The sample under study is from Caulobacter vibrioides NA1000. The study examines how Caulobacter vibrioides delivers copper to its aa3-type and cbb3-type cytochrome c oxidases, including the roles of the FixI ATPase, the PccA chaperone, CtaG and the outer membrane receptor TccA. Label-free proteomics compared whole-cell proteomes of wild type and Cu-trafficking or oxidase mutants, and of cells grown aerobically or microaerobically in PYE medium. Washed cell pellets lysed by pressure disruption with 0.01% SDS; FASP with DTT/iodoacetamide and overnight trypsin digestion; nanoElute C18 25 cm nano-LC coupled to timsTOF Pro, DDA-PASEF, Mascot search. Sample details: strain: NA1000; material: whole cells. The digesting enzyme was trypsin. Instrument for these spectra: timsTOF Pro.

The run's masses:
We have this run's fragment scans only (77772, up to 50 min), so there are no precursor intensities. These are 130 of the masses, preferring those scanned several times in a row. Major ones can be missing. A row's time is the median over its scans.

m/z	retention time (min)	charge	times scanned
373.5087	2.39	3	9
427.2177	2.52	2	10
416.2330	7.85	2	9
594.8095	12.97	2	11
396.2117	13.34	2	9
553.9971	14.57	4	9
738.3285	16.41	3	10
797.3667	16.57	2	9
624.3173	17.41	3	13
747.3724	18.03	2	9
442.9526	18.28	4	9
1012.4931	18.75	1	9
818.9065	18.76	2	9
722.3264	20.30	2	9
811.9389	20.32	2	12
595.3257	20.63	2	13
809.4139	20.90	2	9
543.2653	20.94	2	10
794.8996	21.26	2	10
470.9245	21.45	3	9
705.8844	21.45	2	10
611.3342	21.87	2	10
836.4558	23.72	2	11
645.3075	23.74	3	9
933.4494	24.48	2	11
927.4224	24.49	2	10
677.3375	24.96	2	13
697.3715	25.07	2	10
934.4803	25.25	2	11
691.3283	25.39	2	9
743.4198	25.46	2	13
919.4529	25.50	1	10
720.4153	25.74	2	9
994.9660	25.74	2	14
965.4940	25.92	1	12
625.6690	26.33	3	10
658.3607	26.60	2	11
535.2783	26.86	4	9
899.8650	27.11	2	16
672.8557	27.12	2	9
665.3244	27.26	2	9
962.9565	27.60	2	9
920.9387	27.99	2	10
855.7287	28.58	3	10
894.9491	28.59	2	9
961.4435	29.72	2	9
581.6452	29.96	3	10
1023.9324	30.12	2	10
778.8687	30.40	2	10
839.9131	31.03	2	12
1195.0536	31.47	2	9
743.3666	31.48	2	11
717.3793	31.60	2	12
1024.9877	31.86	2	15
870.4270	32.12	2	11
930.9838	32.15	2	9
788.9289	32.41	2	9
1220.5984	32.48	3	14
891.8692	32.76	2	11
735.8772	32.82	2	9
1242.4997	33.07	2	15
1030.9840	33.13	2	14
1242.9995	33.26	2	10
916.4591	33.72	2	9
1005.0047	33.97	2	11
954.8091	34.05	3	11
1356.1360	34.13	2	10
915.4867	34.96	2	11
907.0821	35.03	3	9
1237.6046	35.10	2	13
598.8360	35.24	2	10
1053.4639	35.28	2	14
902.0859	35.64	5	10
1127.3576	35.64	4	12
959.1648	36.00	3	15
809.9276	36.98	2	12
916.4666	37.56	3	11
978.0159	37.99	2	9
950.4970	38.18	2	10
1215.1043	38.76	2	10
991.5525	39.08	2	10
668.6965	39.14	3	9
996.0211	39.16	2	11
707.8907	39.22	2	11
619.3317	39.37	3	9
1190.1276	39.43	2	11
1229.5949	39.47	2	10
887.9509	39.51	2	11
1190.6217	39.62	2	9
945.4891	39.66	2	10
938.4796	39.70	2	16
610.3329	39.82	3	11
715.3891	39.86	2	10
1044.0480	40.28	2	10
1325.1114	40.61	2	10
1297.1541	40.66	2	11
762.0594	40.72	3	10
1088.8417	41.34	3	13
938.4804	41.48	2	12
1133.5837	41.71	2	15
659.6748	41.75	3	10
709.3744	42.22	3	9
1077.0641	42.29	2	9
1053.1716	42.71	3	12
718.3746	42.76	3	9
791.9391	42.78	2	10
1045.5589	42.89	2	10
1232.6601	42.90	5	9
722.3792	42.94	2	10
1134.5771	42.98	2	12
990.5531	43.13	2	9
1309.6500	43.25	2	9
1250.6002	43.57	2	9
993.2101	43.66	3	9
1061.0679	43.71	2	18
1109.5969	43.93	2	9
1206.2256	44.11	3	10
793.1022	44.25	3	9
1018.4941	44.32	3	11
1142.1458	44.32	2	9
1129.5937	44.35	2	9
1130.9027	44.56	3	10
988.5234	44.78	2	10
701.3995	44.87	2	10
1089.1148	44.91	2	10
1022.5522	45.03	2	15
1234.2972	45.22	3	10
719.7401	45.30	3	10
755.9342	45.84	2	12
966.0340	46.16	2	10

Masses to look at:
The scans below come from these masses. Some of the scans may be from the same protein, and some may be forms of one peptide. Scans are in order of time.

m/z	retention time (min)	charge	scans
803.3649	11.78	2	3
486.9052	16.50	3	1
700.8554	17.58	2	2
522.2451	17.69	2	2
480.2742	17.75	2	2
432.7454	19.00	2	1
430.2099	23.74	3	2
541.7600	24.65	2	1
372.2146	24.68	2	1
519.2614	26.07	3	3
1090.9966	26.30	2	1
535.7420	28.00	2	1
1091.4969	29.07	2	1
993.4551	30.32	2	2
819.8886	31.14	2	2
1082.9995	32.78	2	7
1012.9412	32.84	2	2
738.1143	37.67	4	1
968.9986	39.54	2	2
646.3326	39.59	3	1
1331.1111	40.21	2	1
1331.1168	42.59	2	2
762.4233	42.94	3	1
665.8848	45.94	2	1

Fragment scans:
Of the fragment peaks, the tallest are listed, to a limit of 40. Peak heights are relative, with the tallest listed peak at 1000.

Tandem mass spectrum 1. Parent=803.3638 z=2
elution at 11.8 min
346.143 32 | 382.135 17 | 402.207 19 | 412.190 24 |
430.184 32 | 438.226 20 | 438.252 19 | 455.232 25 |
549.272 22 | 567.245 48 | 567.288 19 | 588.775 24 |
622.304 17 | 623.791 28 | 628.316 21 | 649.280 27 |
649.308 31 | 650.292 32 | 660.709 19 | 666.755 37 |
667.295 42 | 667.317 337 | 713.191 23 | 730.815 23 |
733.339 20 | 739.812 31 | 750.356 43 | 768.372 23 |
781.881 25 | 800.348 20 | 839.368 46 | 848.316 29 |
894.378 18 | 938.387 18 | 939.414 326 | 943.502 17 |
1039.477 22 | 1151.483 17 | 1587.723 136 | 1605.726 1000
Candidate peptides: {"AAAESHTVGDPN[+0.9840]GNHK": 0.80, "another sequence or form": 0.20}
Source protein: Aldehyde dehydrogenase (CCNA_00424, A0A0H3C6U9), if the peptide is right
Ion assignments: 412.190 (b5-H2O), 455.232 (y4), 567.245 (b6), 588.775 (y11++), 650.292 (b7-H2O), 667.317 (y6), 839.368 (y8), 939.414 (b10), 1039.477 (y10), 1151.483 (b12), 1605.726 (parent)

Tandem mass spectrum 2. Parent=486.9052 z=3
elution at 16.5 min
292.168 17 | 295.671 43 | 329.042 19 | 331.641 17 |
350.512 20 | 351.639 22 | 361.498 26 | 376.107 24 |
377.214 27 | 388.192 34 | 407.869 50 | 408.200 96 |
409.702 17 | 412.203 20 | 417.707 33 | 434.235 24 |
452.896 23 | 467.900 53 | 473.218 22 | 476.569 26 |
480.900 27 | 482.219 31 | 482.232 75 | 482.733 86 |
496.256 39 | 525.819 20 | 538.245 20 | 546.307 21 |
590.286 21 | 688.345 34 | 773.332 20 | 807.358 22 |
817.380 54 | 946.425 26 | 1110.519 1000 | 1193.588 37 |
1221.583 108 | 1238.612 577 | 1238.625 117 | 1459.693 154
Candidate peptides: {"GYKFEEDRGTTR": 0.99}
Source protein: Aldehyde dehydrogenase (CCNA_00424, A0A0H3C6U9)
Ion assignments: 292.168 (internal YK), 295.671 (y5++), 377.214 (y3), 417.707 (y7++), 434.235 (y4), 467.900 (y11+++), 473.218 (y8-H2O++), 480.900 (parent-H2O+++), 482.232 (y8++), 482.733 (y8++ isotope), 496.256 (b4), 817.380 (y7-NH3), 946.425 (y8-NH3), 1110.519 (y9), 1221.583 (y10-NH3), 1238.612 (y10)

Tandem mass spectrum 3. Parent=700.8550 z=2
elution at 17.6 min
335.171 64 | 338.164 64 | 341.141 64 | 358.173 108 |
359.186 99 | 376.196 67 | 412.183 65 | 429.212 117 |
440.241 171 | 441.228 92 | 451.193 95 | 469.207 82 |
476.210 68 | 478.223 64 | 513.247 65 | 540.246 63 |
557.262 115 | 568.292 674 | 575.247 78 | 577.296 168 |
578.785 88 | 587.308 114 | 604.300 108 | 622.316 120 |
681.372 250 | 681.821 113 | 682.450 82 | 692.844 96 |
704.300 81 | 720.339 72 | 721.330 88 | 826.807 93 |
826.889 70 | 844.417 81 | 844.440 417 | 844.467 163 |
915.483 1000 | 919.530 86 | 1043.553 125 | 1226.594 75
Candidate peptides: {"SAAQQAYIGAGHAR": 0.99}
Source protein: Metallo-dependent hydrolase (CCNA_03225, A0A0H3CCS1)
Ion assignments: 341.141 (b4-NH3), 358.173 (b4), 440.241 (y4), 469.207 (b5-NH3), 540.246 (b6-NH3), 557.262 (b6), 568.292 (y6), 681.372 (y7), 720.339 (b7), 844.440 (y8), 915.483 (y9), 1043.553 (y10), 1226.594 (b13)

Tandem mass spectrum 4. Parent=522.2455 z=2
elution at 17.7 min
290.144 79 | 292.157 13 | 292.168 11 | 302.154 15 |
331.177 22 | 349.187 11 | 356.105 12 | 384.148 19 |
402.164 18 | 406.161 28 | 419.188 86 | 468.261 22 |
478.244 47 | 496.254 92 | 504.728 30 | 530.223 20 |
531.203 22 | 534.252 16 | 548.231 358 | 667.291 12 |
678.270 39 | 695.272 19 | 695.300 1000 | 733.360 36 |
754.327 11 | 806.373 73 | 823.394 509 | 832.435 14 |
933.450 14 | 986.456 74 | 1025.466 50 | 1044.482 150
Against scan 2, this peptide measures about 415.22 Da lighter. The peaks in common include that scan's b4. Shifted by that mass: scan 2's y9 to 695.300 (y5 here), y10 to 823.394 (y6 here).
Candidate peptides: {"GYKFEEDR": 0.99}
Source protein: Aldehyde dehydrogenase (CCNA_00424, A0A0H3C6U9)
Ion assignments: 290.144 (y2), 331.177 (b3-H2O), 349.187 (b3), 402.164 (y3-NH3), 406.161 (internal FEE), 419.188 (y3), 468.261 (a4), 478.244 (b4-H2O), 496.254 (b4), 530.223 (y4-H2O), 531.203 (y4-NH3), 534.252 (internal KFEE), 548.231 (y4), 678.270 (y5-NH3), 695.300 (y5), 806.373 (y6-NH3), 823.394 (y6), 986.456 (y7)

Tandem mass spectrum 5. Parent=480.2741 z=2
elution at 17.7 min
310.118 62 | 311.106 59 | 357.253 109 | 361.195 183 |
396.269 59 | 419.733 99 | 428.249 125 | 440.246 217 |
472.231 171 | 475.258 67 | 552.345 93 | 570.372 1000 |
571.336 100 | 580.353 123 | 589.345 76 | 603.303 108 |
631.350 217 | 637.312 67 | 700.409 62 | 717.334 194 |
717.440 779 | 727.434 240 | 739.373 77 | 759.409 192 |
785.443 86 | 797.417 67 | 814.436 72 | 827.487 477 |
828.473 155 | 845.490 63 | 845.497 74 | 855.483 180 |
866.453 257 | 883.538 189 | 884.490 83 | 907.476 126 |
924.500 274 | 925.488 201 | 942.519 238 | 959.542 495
Candidate peptides: {"NQFGRPLK": 0.99}
Source protein: Acyl-CoA dehydrogenase, short-chain specific (CCNA_01412, A0A0H3C6G8)
Ion assignments: 357.253 (y3), 361.195 (internal FGR), 570.372 (y5), 603.303 (b5), 700.409 (y6-NH3), 717.440 (y6), 828.473 (y7-NH3), 845.497 (y7), 959.542 (parent)

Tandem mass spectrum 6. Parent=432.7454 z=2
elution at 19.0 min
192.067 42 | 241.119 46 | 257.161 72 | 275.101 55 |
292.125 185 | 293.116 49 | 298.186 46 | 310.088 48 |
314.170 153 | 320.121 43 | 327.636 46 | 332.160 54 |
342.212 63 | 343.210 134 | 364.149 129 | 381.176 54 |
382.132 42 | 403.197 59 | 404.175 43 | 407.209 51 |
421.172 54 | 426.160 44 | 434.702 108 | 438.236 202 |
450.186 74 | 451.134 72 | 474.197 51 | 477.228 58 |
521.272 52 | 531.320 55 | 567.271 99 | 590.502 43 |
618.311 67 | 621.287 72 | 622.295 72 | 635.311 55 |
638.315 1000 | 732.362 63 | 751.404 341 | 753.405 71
Candidate peptides: {"IIAEYQK": 0.98}
Source protein: Aldehyde dehydrogenase (CCNA_00424, A0A0H3C6U9)
Ion assignments: 257.161 (y2-H2O), 275.101 (internal EY-H2O), 293.116 (internal EY), 314.170 (internal IAE), 364.149 (internal AEY), 421.172 (internal EYQ), 438.236 (y3), 567.271 (y4), 621.287 (y5-NH3), 638.315 (y5), 751.404 (y6)

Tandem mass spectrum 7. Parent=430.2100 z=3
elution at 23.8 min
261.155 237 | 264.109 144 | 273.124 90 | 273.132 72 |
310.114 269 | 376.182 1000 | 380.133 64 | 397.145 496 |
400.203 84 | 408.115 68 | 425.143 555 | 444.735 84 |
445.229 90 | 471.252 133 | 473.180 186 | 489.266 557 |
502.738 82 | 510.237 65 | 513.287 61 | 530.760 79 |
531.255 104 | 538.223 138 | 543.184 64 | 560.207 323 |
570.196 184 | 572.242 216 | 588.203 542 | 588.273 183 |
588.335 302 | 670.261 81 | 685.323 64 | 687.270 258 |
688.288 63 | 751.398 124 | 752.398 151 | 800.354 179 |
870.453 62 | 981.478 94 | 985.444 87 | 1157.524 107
Candidate peptides: {"LDGDHYVLN[+0.9840]GGK": 0.99}
Source protein: Acyl-CoA dehydrogenase, short-chain specific (CCNA_01412, A0A0H3C6G8)
Ion assignments: 261.155 (y3), 310.114 (internal GDH), 376.182 (y4), 425.143 (internal DGDH), 444.735 (y8++), 473.180 (internal GDHY), 489.266 (y5), 530.760 (y10++), 538.223 (b5), 588.273 (y11++), 588.335 (y6), 751.398 (y7), 800.354 (b7), 1157.524 (y11-H2O)

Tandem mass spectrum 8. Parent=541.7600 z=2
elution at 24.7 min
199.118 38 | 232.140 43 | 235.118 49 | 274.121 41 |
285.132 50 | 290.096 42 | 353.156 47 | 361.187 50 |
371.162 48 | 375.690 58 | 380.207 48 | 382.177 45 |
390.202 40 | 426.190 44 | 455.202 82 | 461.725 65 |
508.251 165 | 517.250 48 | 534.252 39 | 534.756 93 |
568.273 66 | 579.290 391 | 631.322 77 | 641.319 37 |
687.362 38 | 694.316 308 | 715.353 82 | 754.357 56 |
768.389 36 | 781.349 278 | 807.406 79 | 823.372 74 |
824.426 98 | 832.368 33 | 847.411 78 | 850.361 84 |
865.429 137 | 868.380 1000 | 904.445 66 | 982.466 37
Candidate peptides: {"TLSSDAFEGR": 0.99}
Source protein: M28-family zinc peptidase (CCNA_03205, A0A0H3CE84)
Ion assignments: 232.140 (y2), 361.187 (y3), 382.177 (y7-H2O++), 508.251 (y4), 579.290 (y5), 694.316 (y6), 781.349 (y7), 868.380 (y8)

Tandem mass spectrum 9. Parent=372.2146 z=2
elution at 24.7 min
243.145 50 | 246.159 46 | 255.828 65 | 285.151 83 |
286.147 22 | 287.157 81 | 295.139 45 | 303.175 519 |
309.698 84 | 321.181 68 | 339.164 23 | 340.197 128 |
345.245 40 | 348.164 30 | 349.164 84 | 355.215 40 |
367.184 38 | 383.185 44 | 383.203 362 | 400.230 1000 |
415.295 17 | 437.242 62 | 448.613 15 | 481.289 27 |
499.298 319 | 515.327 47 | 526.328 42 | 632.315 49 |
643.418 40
Candidate peptides: {"MLVPGAR": 0.98}
Source protein: Aldehyde dehydrogenase (CCNA_00424, A0A0H3C6U9)
Ion assignments: 246.159 (y2), 286.147 (y3-NH3), 303.175 (y3), 383.203 (y4-NH3), 400.230 (y4), 499.298 (y5)

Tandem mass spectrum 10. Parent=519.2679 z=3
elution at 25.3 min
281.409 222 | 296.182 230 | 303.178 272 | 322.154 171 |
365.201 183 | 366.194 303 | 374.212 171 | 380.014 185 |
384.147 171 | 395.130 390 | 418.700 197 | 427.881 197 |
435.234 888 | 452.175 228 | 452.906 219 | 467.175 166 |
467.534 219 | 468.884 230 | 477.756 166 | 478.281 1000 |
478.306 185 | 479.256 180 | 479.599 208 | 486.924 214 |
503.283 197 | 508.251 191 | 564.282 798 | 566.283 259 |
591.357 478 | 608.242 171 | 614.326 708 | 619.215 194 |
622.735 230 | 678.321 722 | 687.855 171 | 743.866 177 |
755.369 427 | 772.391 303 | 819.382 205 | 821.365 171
Candidate peptides: {"VHQILEGTNEIM[+15.9949]R": 0.99}
Source protein: Acyl-CoA dehydrogenase, short-chain specific (CCNA_01412, A0A0H3C6G8)
Ion assignments: 296.182 (b5++), 322.154 (y2), 418.700 (y7++), 435.234 (y3), 478.281 (b4), 564.282 (y4), 591.357 (b5), 614.326 (y5-CH4SO), 678.321 (y5), 772.391 (y7-CH4SO), 819.382 (y7-NH3)

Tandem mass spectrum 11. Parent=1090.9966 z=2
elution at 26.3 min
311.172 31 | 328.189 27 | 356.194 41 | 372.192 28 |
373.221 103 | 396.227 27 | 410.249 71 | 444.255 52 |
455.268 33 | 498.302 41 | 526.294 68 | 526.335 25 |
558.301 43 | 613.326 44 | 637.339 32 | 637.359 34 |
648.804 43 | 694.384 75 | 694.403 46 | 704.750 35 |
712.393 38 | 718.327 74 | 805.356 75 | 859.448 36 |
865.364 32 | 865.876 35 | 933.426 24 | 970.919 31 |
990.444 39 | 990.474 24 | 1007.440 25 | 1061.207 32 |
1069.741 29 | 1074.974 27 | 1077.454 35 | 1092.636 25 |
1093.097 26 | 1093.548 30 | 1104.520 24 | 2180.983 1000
Candidate peptides: {"AVAGGVASVM[+15.9949]MNSGQSC[+57.0215]NAPTR": 0.60, "AVAGGVASVMM[+15.9949]NSGQSC[+57.0215]NAPTR": 0.20, "AVGGGIASVM[+15.9949]MNSGQSC[+57.0215]NAPTR": 0.20}
Source protein: Aldehyde dehydrogenase (CCNA_00424, A0A0H3C6U9), if the peptide is right
Ion assignments under the best match: 356.194 (b5), 373.221 (y3), 444.255 (y4), 455.268 (b6), 498.302 (a7), 526.294 (b7), 558.301 (y5), 613.326 (b8), 694.384 (b9-H2O), 712.393 (b9), 718.327 (y6), 805.356 (y7), 859.448 (b10), 933.426 (y8), 990.444 (y9), 990.474 (b11), 1077.454 (y10), 1104.520 (b12), 2180.983 (parent)

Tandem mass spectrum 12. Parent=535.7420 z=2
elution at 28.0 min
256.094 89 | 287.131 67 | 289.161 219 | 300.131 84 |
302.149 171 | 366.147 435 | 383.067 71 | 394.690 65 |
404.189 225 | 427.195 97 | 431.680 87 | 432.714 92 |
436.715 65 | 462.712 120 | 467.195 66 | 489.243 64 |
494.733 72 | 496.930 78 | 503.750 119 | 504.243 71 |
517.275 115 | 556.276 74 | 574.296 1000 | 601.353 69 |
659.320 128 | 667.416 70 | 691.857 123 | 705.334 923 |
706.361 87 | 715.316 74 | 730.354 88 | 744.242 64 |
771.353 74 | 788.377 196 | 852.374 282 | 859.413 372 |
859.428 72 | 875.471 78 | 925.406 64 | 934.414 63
Candidate peptides: {"FAM[+15.9949]MGLDGGR": 0.99}
Source protein: Acyl-CoA dehydrogenase, short-chain specific (CCNA_01412, A0A0H3C6G8)
Ion assignments: 289.161 (y3), 302.149 (b3-CH4SO), 366.147 (b3), 404.189 (y4), 517.275 (y5), 556.276 (y6-H2O), 574.296 (y6), 705.334 (y7), 788.377 (y8-CH4SO), 852.374 (y8), 859.413 (y9-CH4SO)

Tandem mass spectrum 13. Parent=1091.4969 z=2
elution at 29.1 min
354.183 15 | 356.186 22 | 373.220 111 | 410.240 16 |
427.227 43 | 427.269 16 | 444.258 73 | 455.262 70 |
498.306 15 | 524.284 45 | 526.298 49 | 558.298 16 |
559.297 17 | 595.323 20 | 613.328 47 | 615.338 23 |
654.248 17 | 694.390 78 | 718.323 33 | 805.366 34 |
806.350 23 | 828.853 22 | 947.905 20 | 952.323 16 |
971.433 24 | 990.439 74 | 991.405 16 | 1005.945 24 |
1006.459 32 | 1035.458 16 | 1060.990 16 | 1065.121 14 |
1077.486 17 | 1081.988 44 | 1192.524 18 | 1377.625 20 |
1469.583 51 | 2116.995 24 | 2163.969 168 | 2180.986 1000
Candidate peptides: {"AVAGGVASVMM[+15.9949]NSGQSC[+57.0215]NAPTR isolated at M+1": 0.85, "another sequence or form": 0.15}
Source protein: Aldehyde dehydrogenase (CCNA_00424, A0A0H3C6U9)
Ion assignments: 356.186 (b5), 373.220 (y3), 427.227 (y4-NH3), 427.269 (a6), 444.258 (y4), 455.262 (b6), 498.306 (a7), 526.298 (b7), 558.298 (y5), 559.297 (y5 isotope), 595.323 (b8-H2O), 613.328 (b8), 694.390 (b9-H2O), 718.323 (y6), 805.366 (y7), 990.439 (y9), 1005.945 (y20++), 1077.486 (y10), 1081.988 (parent-H2O++), 1469.583 (y13), 2180.986 (parent)

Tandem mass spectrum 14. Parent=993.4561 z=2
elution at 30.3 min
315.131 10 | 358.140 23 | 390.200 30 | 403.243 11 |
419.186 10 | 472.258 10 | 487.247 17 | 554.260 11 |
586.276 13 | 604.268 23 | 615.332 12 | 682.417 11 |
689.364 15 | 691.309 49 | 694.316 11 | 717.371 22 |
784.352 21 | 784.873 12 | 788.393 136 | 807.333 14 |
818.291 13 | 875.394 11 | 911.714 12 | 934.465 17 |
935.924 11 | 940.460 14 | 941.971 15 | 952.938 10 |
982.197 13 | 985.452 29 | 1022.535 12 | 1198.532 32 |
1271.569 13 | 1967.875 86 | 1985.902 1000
Candidate peptides: {"AFAEGQLAPHSADWDENK": 0.90}
Source protein: Acyl-CoA dehydrogenase, short-chain specific (CCNA_01412, A0A0H3C6G8)
Ion assignments: 390.200 (y3), 419.186 (b4), 604.268 (b6), 691.309 (y5), 784.352 (y14++), 788.393 (b8), 875.394 (y16-H2O++), 1198.532 (y10), 1985.902 (parent)

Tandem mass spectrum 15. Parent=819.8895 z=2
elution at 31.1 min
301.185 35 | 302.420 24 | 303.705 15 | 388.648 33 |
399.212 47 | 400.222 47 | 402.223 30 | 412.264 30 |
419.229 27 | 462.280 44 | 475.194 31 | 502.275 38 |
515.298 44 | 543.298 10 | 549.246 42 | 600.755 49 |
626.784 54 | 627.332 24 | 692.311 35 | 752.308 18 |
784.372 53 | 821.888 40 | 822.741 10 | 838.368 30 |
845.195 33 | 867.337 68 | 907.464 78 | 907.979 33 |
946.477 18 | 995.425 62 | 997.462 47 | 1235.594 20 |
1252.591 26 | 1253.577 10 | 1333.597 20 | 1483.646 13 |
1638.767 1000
Candidate peptides: {"AALMGVTKDEMGEMR": 0.99}
Source protein: Competence damage-inducible protein cinA (CCNA_02184, A0A0H3C9R4)
Ion assignments: 475.194 (y4-NH3), 543.298 (b6), 626.784 (y11++), 692.311 (y12++), 752.308 (y6), 784.372 (y14++), 867.337 (y7), 995.425 (y8), 1638.767 (parent)

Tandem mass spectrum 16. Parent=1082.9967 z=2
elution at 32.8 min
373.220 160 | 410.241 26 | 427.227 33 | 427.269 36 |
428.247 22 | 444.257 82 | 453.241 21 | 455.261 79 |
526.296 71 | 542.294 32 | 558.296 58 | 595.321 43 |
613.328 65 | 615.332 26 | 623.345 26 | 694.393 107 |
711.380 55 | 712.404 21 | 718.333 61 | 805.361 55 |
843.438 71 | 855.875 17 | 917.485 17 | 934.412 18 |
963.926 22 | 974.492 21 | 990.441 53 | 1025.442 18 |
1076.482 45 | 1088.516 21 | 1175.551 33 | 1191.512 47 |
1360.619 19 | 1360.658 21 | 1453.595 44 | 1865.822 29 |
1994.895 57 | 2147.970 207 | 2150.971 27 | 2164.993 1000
Candidate peptides: {"AVGGGIASVMMNSGQSC[+57.0215]NAPTR": 0.60, "AVAGGVASVMMNSGQSC[+57.0215]NAPTR": 0.40}
Source protein: a variant or close relative of Aldehyde dehydrogenase (CCNA_00424, A0A0H3C6U9), if the peptide is right
Ion assignments under the best match: 373.220 (y3), 427.227 (y4-NH3), 427.269 (a6), 444.257 (y4), 455.261 (b6), 526.296 (b7), 558.296 (y5), 595.321 (b8-H2O), 613.328 (b8), 694.393 (b9-H2O), 712.404 (b9), 718.333 (y6), 805.361 (y7), 843.438 (b10), 855.875 (y16++), 974.492 (b11), 990.441 (y9), 1088.516 (b12), 1175.551 (b13), 1191.512 (y11), 1360.619 (b15), 1453.595 (y13), 1994.895 (y20), 2164.993 (parent)

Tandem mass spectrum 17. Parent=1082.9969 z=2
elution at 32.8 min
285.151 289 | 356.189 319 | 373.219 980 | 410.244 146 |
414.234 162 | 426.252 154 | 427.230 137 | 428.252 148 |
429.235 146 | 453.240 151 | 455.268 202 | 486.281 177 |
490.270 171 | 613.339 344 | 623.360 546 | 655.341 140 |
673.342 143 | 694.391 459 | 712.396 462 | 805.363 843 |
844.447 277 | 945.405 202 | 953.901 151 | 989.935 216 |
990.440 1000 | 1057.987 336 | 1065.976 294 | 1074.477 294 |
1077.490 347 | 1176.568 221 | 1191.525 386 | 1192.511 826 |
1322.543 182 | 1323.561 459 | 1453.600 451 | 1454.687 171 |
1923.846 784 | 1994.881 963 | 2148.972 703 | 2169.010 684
Candidate peptides: {"AVAGGVASVMMNSGQSC[+57.0215]NAPTR": 0.85, "AVGGGIASVMMNSGQSC[+57.0215]NAPTR": 0.10}
Source protein: Aldehyde dehydrogenase (CCNA_00424, A0A0H3C6U9)
Ion assignments under the best match: 356.189 (b5), 373.219 (y3), 426.252 (y4-H2O), 427.230 (y4-NH3), 455.268 (b6), 613.339 (b8), 694.391 (b9-H2O), 712.396 (b9), 805.363 (y7), 953.901 (y19-NH3++), 990.440 (y9), 1074.477 (parent-NH3++), 1077.490 (y10), 1191.525 (y11), 1322.543 (y12), 1453.600 (y13), 1923.846 (y19), 1994.881 (y20)

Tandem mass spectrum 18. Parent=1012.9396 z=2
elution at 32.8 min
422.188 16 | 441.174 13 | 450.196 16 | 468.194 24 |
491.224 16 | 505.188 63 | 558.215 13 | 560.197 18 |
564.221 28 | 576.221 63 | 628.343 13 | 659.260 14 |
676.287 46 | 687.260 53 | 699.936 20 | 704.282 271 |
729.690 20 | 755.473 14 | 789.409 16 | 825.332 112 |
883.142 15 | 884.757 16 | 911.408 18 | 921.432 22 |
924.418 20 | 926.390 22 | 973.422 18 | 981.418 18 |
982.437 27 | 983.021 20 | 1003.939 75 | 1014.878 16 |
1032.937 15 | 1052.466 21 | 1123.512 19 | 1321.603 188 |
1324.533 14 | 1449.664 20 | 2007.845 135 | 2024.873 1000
Candidate peptides: {"M[+15.9949]GWNAQPTAQVNFDNC[+57.0215]R": 0.90}
Source protein: Acyl-CoA dehydrogenase, short-chain specific (CCNA_01412, A0A0H3C6G8)
Ion assignments: 505.188 (b4), 558.215 (b5-H2O), 564.221 (y4), 576.221 (b5), 676.287 (a6), 687.260 (b6-NH3), 704.282 (b6), 825.332 (y6), 973.422 (b9), 1003.939 (parent-H2O++), 1052.466 (y8), 1123.512 (y9), 1321.603 (y11), 1449.664 (y12), 2024.873 (parent)

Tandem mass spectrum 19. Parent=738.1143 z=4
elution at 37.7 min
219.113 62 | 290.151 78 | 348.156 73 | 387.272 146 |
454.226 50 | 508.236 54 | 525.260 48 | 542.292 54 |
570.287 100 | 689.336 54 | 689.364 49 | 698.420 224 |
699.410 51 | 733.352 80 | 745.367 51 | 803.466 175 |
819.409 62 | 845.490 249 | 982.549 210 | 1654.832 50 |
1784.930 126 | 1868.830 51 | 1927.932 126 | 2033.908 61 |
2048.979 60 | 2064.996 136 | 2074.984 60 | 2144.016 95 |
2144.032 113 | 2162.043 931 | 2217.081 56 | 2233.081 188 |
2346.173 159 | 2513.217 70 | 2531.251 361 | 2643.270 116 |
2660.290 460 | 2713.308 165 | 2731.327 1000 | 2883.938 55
Candidate peptides: {"AFAEGQLAPHSADWDENKHFPVDVLR": 0.99}
Source protein: Acyl-CoA dehydrogenase, short-chain specific (CCNA_01412, A0A0H3C6G8)
Ion assignments: 219.113 (b2), 290.151 (b3), 348.156 (internal FAE), 387.272 (y3), 698.420 (y6), 819.409 (y13-NH3++), 845.490 (y7), 982.549 (y8), 1654.832 (y13), 1927.932 (y16), 2064.996 (y17), 2144.032 (y18-H2O), 2162.043 (y18), 2233.081 (y19), 2346.173 (y20), 2513.217 (y22-H2O), 2531.251 (y22), 2643.270 (y23-NH3), 2660.290 (y23), 2713.308 (y24-H2O), 2731.327 (y24)

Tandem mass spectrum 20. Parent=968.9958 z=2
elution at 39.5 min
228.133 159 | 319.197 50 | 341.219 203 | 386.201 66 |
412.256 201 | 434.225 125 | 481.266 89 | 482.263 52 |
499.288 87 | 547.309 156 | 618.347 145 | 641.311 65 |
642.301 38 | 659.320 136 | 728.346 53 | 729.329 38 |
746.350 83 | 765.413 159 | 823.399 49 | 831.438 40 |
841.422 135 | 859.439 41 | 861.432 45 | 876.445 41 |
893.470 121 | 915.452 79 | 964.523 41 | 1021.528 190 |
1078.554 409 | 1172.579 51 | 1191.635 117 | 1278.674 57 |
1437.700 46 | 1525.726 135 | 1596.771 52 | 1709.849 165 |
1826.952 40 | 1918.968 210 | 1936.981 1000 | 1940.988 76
Candidate peptides: {"LNIASC[+57.0215]SLGGAQFALDTAK": 0.99}
Source protein: Acyl-CoA dehydrogenase, short-chain specific (CCNA_01412, A0A0H3C6G8)
Ion assignments: 228.133 (b2), 319.197 (y3), 341.219 (b3), 386.201 (internal NIAS), 412.256 (b4), 434.225 (y4), 482.263 (b5-NH3), 499.288 (b5), 547.309 (y5), 618.347 (y6), 641.311 (b6-H2O), 659.320 (b6), 728.346 (b7-H2O), 729.329 (b7-NH3), 746.350 (b7), 765.413 (y7), 831.438 (a8), 841.422 (b8-H2O), 859.439 (b8), 876.445 (y8-NH3), 893.470 (y8), 1021.528 (y10), 1078.554 (y11), 1172.579 (b12), 1191.635 (y12), 1278.674 (y13), 1525.726 (y15), 1596.771 (y16), 1709.849 (y17), 1936.981 (parent)

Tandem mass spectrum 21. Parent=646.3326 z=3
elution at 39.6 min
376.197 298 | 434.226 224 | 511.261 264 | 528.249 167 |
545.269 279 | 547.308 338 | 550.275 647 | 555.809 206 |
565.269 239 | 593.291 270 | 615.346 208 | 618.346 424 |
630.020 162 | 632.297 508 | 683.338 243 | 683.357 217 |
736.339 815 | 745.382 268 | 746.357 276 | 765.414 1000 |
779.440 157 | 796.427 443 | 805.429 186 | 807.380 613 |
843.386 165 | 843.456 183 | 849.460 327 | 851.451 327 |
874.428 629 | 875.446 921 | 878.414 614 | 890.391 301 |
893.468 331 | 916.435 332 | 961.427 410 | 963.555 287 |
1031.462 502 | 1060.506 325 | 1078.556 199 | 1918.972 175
Same neutral mass as scan 20, in a different charge state and at about the same time. Recurring here: scan 20's b7, y4, y5, y6, y7, y8 and y11.
Candidate peptides: {"LNIASC[+57.0215]SLGGAQFALDTAK": 0.90}
Source protein: Acyl-CoA dehydrogenase, short-chain specific (CCNA_01412, A0A0H3C6G8)
Ion assignments: 434.226 (y4), 511.261 (y10++), 547.308 (y5), 618.346 (y6), 746.357 (b7), 765.414 (y7), 893.468 (y8), 1078.556 (y11)
Probably co-isolated: TLAHNGLAALVELSPDTGR [z=3] - 545.269 (y5), 632.297 (y6), 745.382 (y7), 849.460 (b9), 874.428 (y8)

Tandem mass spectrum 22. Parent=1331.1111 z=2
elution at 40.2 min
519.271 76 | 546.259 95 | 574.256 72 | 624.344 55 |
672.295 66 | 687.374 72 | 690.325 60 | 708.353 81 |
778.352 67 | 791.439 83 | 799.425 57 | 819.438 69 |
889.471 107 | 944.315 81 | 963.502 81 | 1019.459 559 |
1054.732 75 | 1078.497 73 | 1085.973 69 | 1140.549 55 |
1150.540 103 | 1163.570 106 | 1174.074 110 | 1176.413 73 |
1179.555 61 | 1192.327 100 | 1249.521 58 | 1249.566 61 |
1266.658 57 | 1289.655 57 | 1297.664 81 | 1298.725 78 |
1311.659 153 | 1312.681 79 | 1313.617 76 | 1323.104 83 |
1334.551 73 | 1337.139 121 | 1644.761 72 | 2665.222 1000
Candidate peptides: {"LTTM[+15.9949]ELIASYC[+57.0215]LTEPGSGSDAAAMR": 0.60, "another sequence or form": 0.40}
Source protein: Acyl-CoA dehydrogenase, short-chain specific (CCNA_01412, A0A0H3C6G8), if the peptide is right
Ion assignments: 519.271 (y5), 574.256 (b5-H2O), 778.352 (y8), 889.471 (b8), 1019.459 (y11)

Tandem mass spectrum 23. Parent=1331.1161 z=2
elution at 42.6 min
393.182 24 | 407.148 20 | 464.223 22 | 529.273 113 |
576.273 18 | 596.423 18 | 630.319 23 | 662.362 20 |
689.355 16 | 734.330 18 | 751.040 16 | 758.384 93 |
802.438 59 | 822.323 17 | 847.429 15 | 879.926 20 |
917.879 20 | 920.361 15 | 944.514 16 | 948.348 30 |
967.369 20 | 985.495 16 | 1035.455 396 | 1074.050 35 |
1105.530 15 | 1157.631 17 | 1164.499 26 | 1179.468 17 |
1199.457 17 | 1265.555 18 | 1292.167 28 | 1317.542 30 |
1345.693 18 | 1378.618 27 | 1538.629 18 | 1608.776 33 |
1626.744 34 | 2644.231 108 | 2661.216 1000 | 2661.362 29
Candidate peptides: {"LTTMELIASYC[+57.0215]LTEPGSGSDAAAM[+15.9949]R": 0.90}
Source protein: Acyl-CoA dehydrogenase, short-chain specific (CCNA_01412, A0A0H3C6G8)
Ion assignments: 464.223 (y4), 576.273 (b5), 689.355 (b6), 802.438 (b7), 1035.455 (y11), 1164.499 (y12), 1265.555 (y13), 1378.618 (y14), 1538.629 (y15), 1608.776 (b14-H2O), 1626.744 (b14), 2661.216 (parent)

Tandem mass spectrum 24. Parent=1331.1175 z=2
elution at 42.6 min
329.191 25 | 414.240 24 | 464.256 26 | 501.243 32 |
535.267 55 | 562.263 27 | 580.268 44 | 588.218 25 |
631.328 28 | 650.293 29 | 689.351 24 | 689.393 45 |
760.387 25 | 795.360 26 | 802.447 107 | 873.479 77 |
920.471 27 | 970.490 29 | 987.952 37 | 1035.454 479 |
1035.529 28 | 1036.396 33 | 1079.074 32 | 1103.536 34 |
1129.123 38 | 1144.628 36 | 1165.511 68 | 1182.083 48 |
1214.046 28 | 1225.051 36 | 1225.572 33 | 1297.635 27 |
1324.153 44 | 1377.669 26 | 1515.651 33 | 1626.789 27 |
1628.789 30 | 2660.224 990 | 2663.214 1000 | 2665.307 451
The same precursor as scan 23 and at about the same time. Shared peaks include that scan's b6, b7 and y11.
Candidate peptides: {"LTTMELIASYC[+57.0215]LTEPGSGSDAAAM[+15.9949]R": 0.90}
Source protein: Acyl-CoA dehydrogenase, short-chain specific (CCNA_01412, A0A0H3C6G8)
Ion assignments: 535.267 (y5), 650.293 (y6), 689.351 (b6), 802.447 (b7), 873.479 (b8), 1035.454 (y11), 1626.789 (b14)

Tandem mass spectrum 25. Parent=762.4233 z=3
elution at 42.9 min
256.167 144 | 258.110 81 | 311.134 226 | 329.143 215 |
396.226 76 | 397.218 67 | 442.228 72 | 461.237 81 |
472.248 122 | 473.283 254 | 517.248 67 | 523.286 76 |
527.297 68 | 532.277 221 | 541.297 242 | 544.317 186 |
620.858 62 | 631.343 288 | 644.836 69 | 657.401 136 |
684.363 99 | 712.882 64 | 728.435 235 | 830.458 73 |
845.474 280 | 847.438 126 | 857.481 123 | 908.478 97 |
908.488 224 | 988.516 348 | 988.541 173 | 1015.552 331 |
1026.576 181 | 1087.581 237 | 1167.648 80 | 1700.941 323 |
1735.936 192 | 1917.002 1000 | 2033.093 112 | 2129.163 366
Candidate peptides: {"GVVITDVRPLADGFTIVAQDAK": 0.90}
Source protein: Outer-membrane lipoproteins carrier protein (CCNA_03820, A0A0H3CEG1)
Ion assignments: 256.167 (b3), 461.237 (y4), 532.277 (y5), 631.343 (y6), 845.474 (y8), 908.488 (y17++), 1015.552 (y19++), 1700.941 (y16), 1917.002 (y18), 2129.163 (y20)

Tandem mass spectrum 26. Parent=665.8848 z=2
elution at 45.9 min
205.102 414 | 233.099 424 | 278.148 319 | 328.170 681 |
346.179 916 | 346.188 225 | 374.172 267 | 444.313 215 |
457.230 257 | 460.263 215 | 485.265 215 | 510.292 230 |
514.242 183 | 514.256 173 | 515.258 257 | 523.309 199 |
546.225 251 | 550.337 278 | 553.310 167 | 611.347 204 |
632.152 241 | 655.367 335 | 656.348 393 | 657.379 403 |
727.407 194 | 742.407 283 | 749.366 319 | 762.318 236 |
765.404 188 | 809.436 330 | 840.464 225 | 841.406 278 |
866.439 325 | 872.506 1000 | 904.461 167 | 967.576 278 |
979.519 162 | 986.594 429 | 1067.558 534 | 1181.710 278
Candidate peptides: {"MTLIEEVAALLK": 0.90}
Source protein: Competence damage-inducible protein cinA (CCNA_02184, A0A0H3C9R4)
Ion assignments: 205.102 (a2), 233.099 (b2), 328.170 (b3-H2O), 346.179 (b3), 444.313 (y4), 657.379 (parent-NH3++), 872.506 (y8), 967.576 (y9-H2O), 1181.710 (y11-H2O)

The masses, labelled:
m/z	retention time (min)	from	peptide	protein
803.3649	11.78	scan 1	AAAESHTVGDPN[+0.9840]GNHK (uncertain)	Aldehyde dehydrogenase (A0A0H3C6U9), if the peptide is right
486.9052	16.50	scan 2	GYKFEEDRGTTR	Aldehyde dehydrogenase (A0A0H3C6U9)
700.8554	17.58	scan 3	SAAQQAYIGAGHAR	Metallo-dependent hydrolase (A0A0H3CCS1)
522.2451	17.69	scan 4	GYKFEEDR	Aldehyde dehydrogenase (A0A0H3C6U9)
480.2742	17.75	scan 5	NQFGRPLK	Acyl-CoA dehydrogenase, short-chain specific (A0A0H3C6G8)
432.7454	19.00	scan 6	IIAEYQK	Aldehyde dehydrogenase (A0A0H3C6U9)
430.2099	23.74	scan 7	LDGDHYVLN[+0.9840]GGK	Acyl-CoA dehydrogenase, short-chain specific (A0A0H3C6G8)
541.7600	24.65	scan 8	TLSSDAFEGR	M28-family zinc peptidase (A0A0H3CE84)
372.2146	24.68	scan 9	MLVPGAR	Aldehyde dehydrogenase (A0A0H3C6U9)
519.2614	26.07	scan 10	VHQILEGTNEIM[+15.9949]R	Acyl-CoA dehydrogenase, short-chain specific (A0A0H3C6G8)
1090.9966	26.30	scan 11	AVAGGVASVM[+15.9949]MNSGQSC[+57.0215]NAPTR (uncertain)	Aldehyde dehydrogenase (A0A0H3C6U9), if the peptide is right
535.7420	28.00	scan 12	FAM[+15.9949]MGLDGGR	Acyl-CoA dehydrogenase, short-chain specific (A0A0H3C6G8)
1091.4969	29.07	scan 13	AVAGGVASVMM[+15.9949]NSGQSC[+57.0215]NAPTR isolated at M+1	Aldehyde dehydrogenase (A0A0H3C6U9)
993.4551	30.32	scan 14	AFAEGQLAPHSADWDENK	Acyl-CoA dehydrogenase, short-chain specific (A0A0H3C6G8)
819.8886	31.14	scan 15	AALMGVTKDEMGEMR	Competence damage-inducible protein cinA (A0A0H3C9R4)
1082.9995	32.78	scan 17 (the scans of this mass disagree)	AVAGGVASVMMNSGQSC[+57.0215]NAPTR	Aldehyde dehydrogenase (A0A0H3C6U9)
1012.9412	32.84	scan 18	M[+15.9949]GWNAQPTAQVNFDNC[+57.0215]R	Acyl-CoA dehydrogenase, short-chain specific (A0A0H3C6G8)
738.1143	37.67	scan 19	AFAEGQLAPHSADWDENKHFPVDVLR	Acyl-CoA dehydrogenase, short-chain specific (A0A0H3C6G8)
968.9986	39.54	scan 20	LNIASC[+57.0215]SLGGAQFALDTAK	Acyl-CoA dehydrogenase, short-chain specific (A0A0H3C6G8)
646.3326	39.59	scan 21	LNIASC[+57.0215]SLGGAQFALDTAK	Acyl-CoA dehydrogenase, short-chain specific (A0A0H3C6G8)
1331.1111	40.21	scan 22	LTTM[+15.9949]ELIASYC[+57.0215]LTEPGSGSDAAAMR (uncertain)	Acyl-CoA dehydrogenase, short-chain specific (A0A0H3C6G8), if the peptide is right
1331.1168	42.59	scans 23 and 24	LTTMELIASYC[+57.0215]LTEPGSGSDAAAM[+15.9949]R	Acyl-CoA dehydrogenase, short-chain specific (A0A0H3C6G8)
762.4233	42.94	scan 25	GVVITDVRPLADGFTIVAQDAK	Outer-membrane lipoproteins carrier protein (A0A0H3CEG1)
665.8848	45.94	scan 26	MTLIEEVAALLK	Competence damage-inducible protein cinA (A0A0H3C9R4)

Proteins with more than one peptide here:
- Scans 2, 4, 6, 9, 13 and 17: 5 peptides of Aldehyde dehydrogenase (CCNA_00424, A0A0H3C6U9). These scans cover residues 73-79, 120-131 and 263-291 of its 479 residues. Scans 1, 11 and 16 may belong here too.
- Scans 5, 7, 10, 12, 14, 18, 19, 20, 21, 23 and 24: 9 peptides of Acyl-CoA dehydrogenase, short-chain specific (CCNA_01412, A0A0H3C6G8). These scans cover residues 20-45, 115-139, 144-155, 202-218, 234-262, 269-276 and 359-371 of its 381 residues. Scan 22 may belong here too.
- Scans 15 and 26: 2 peptides of Competence damage-inducible protein cinA (CCNA_02184, A0A0H3C9R4). These scans cover residues 1-12 and 56-70 of its 156 residues.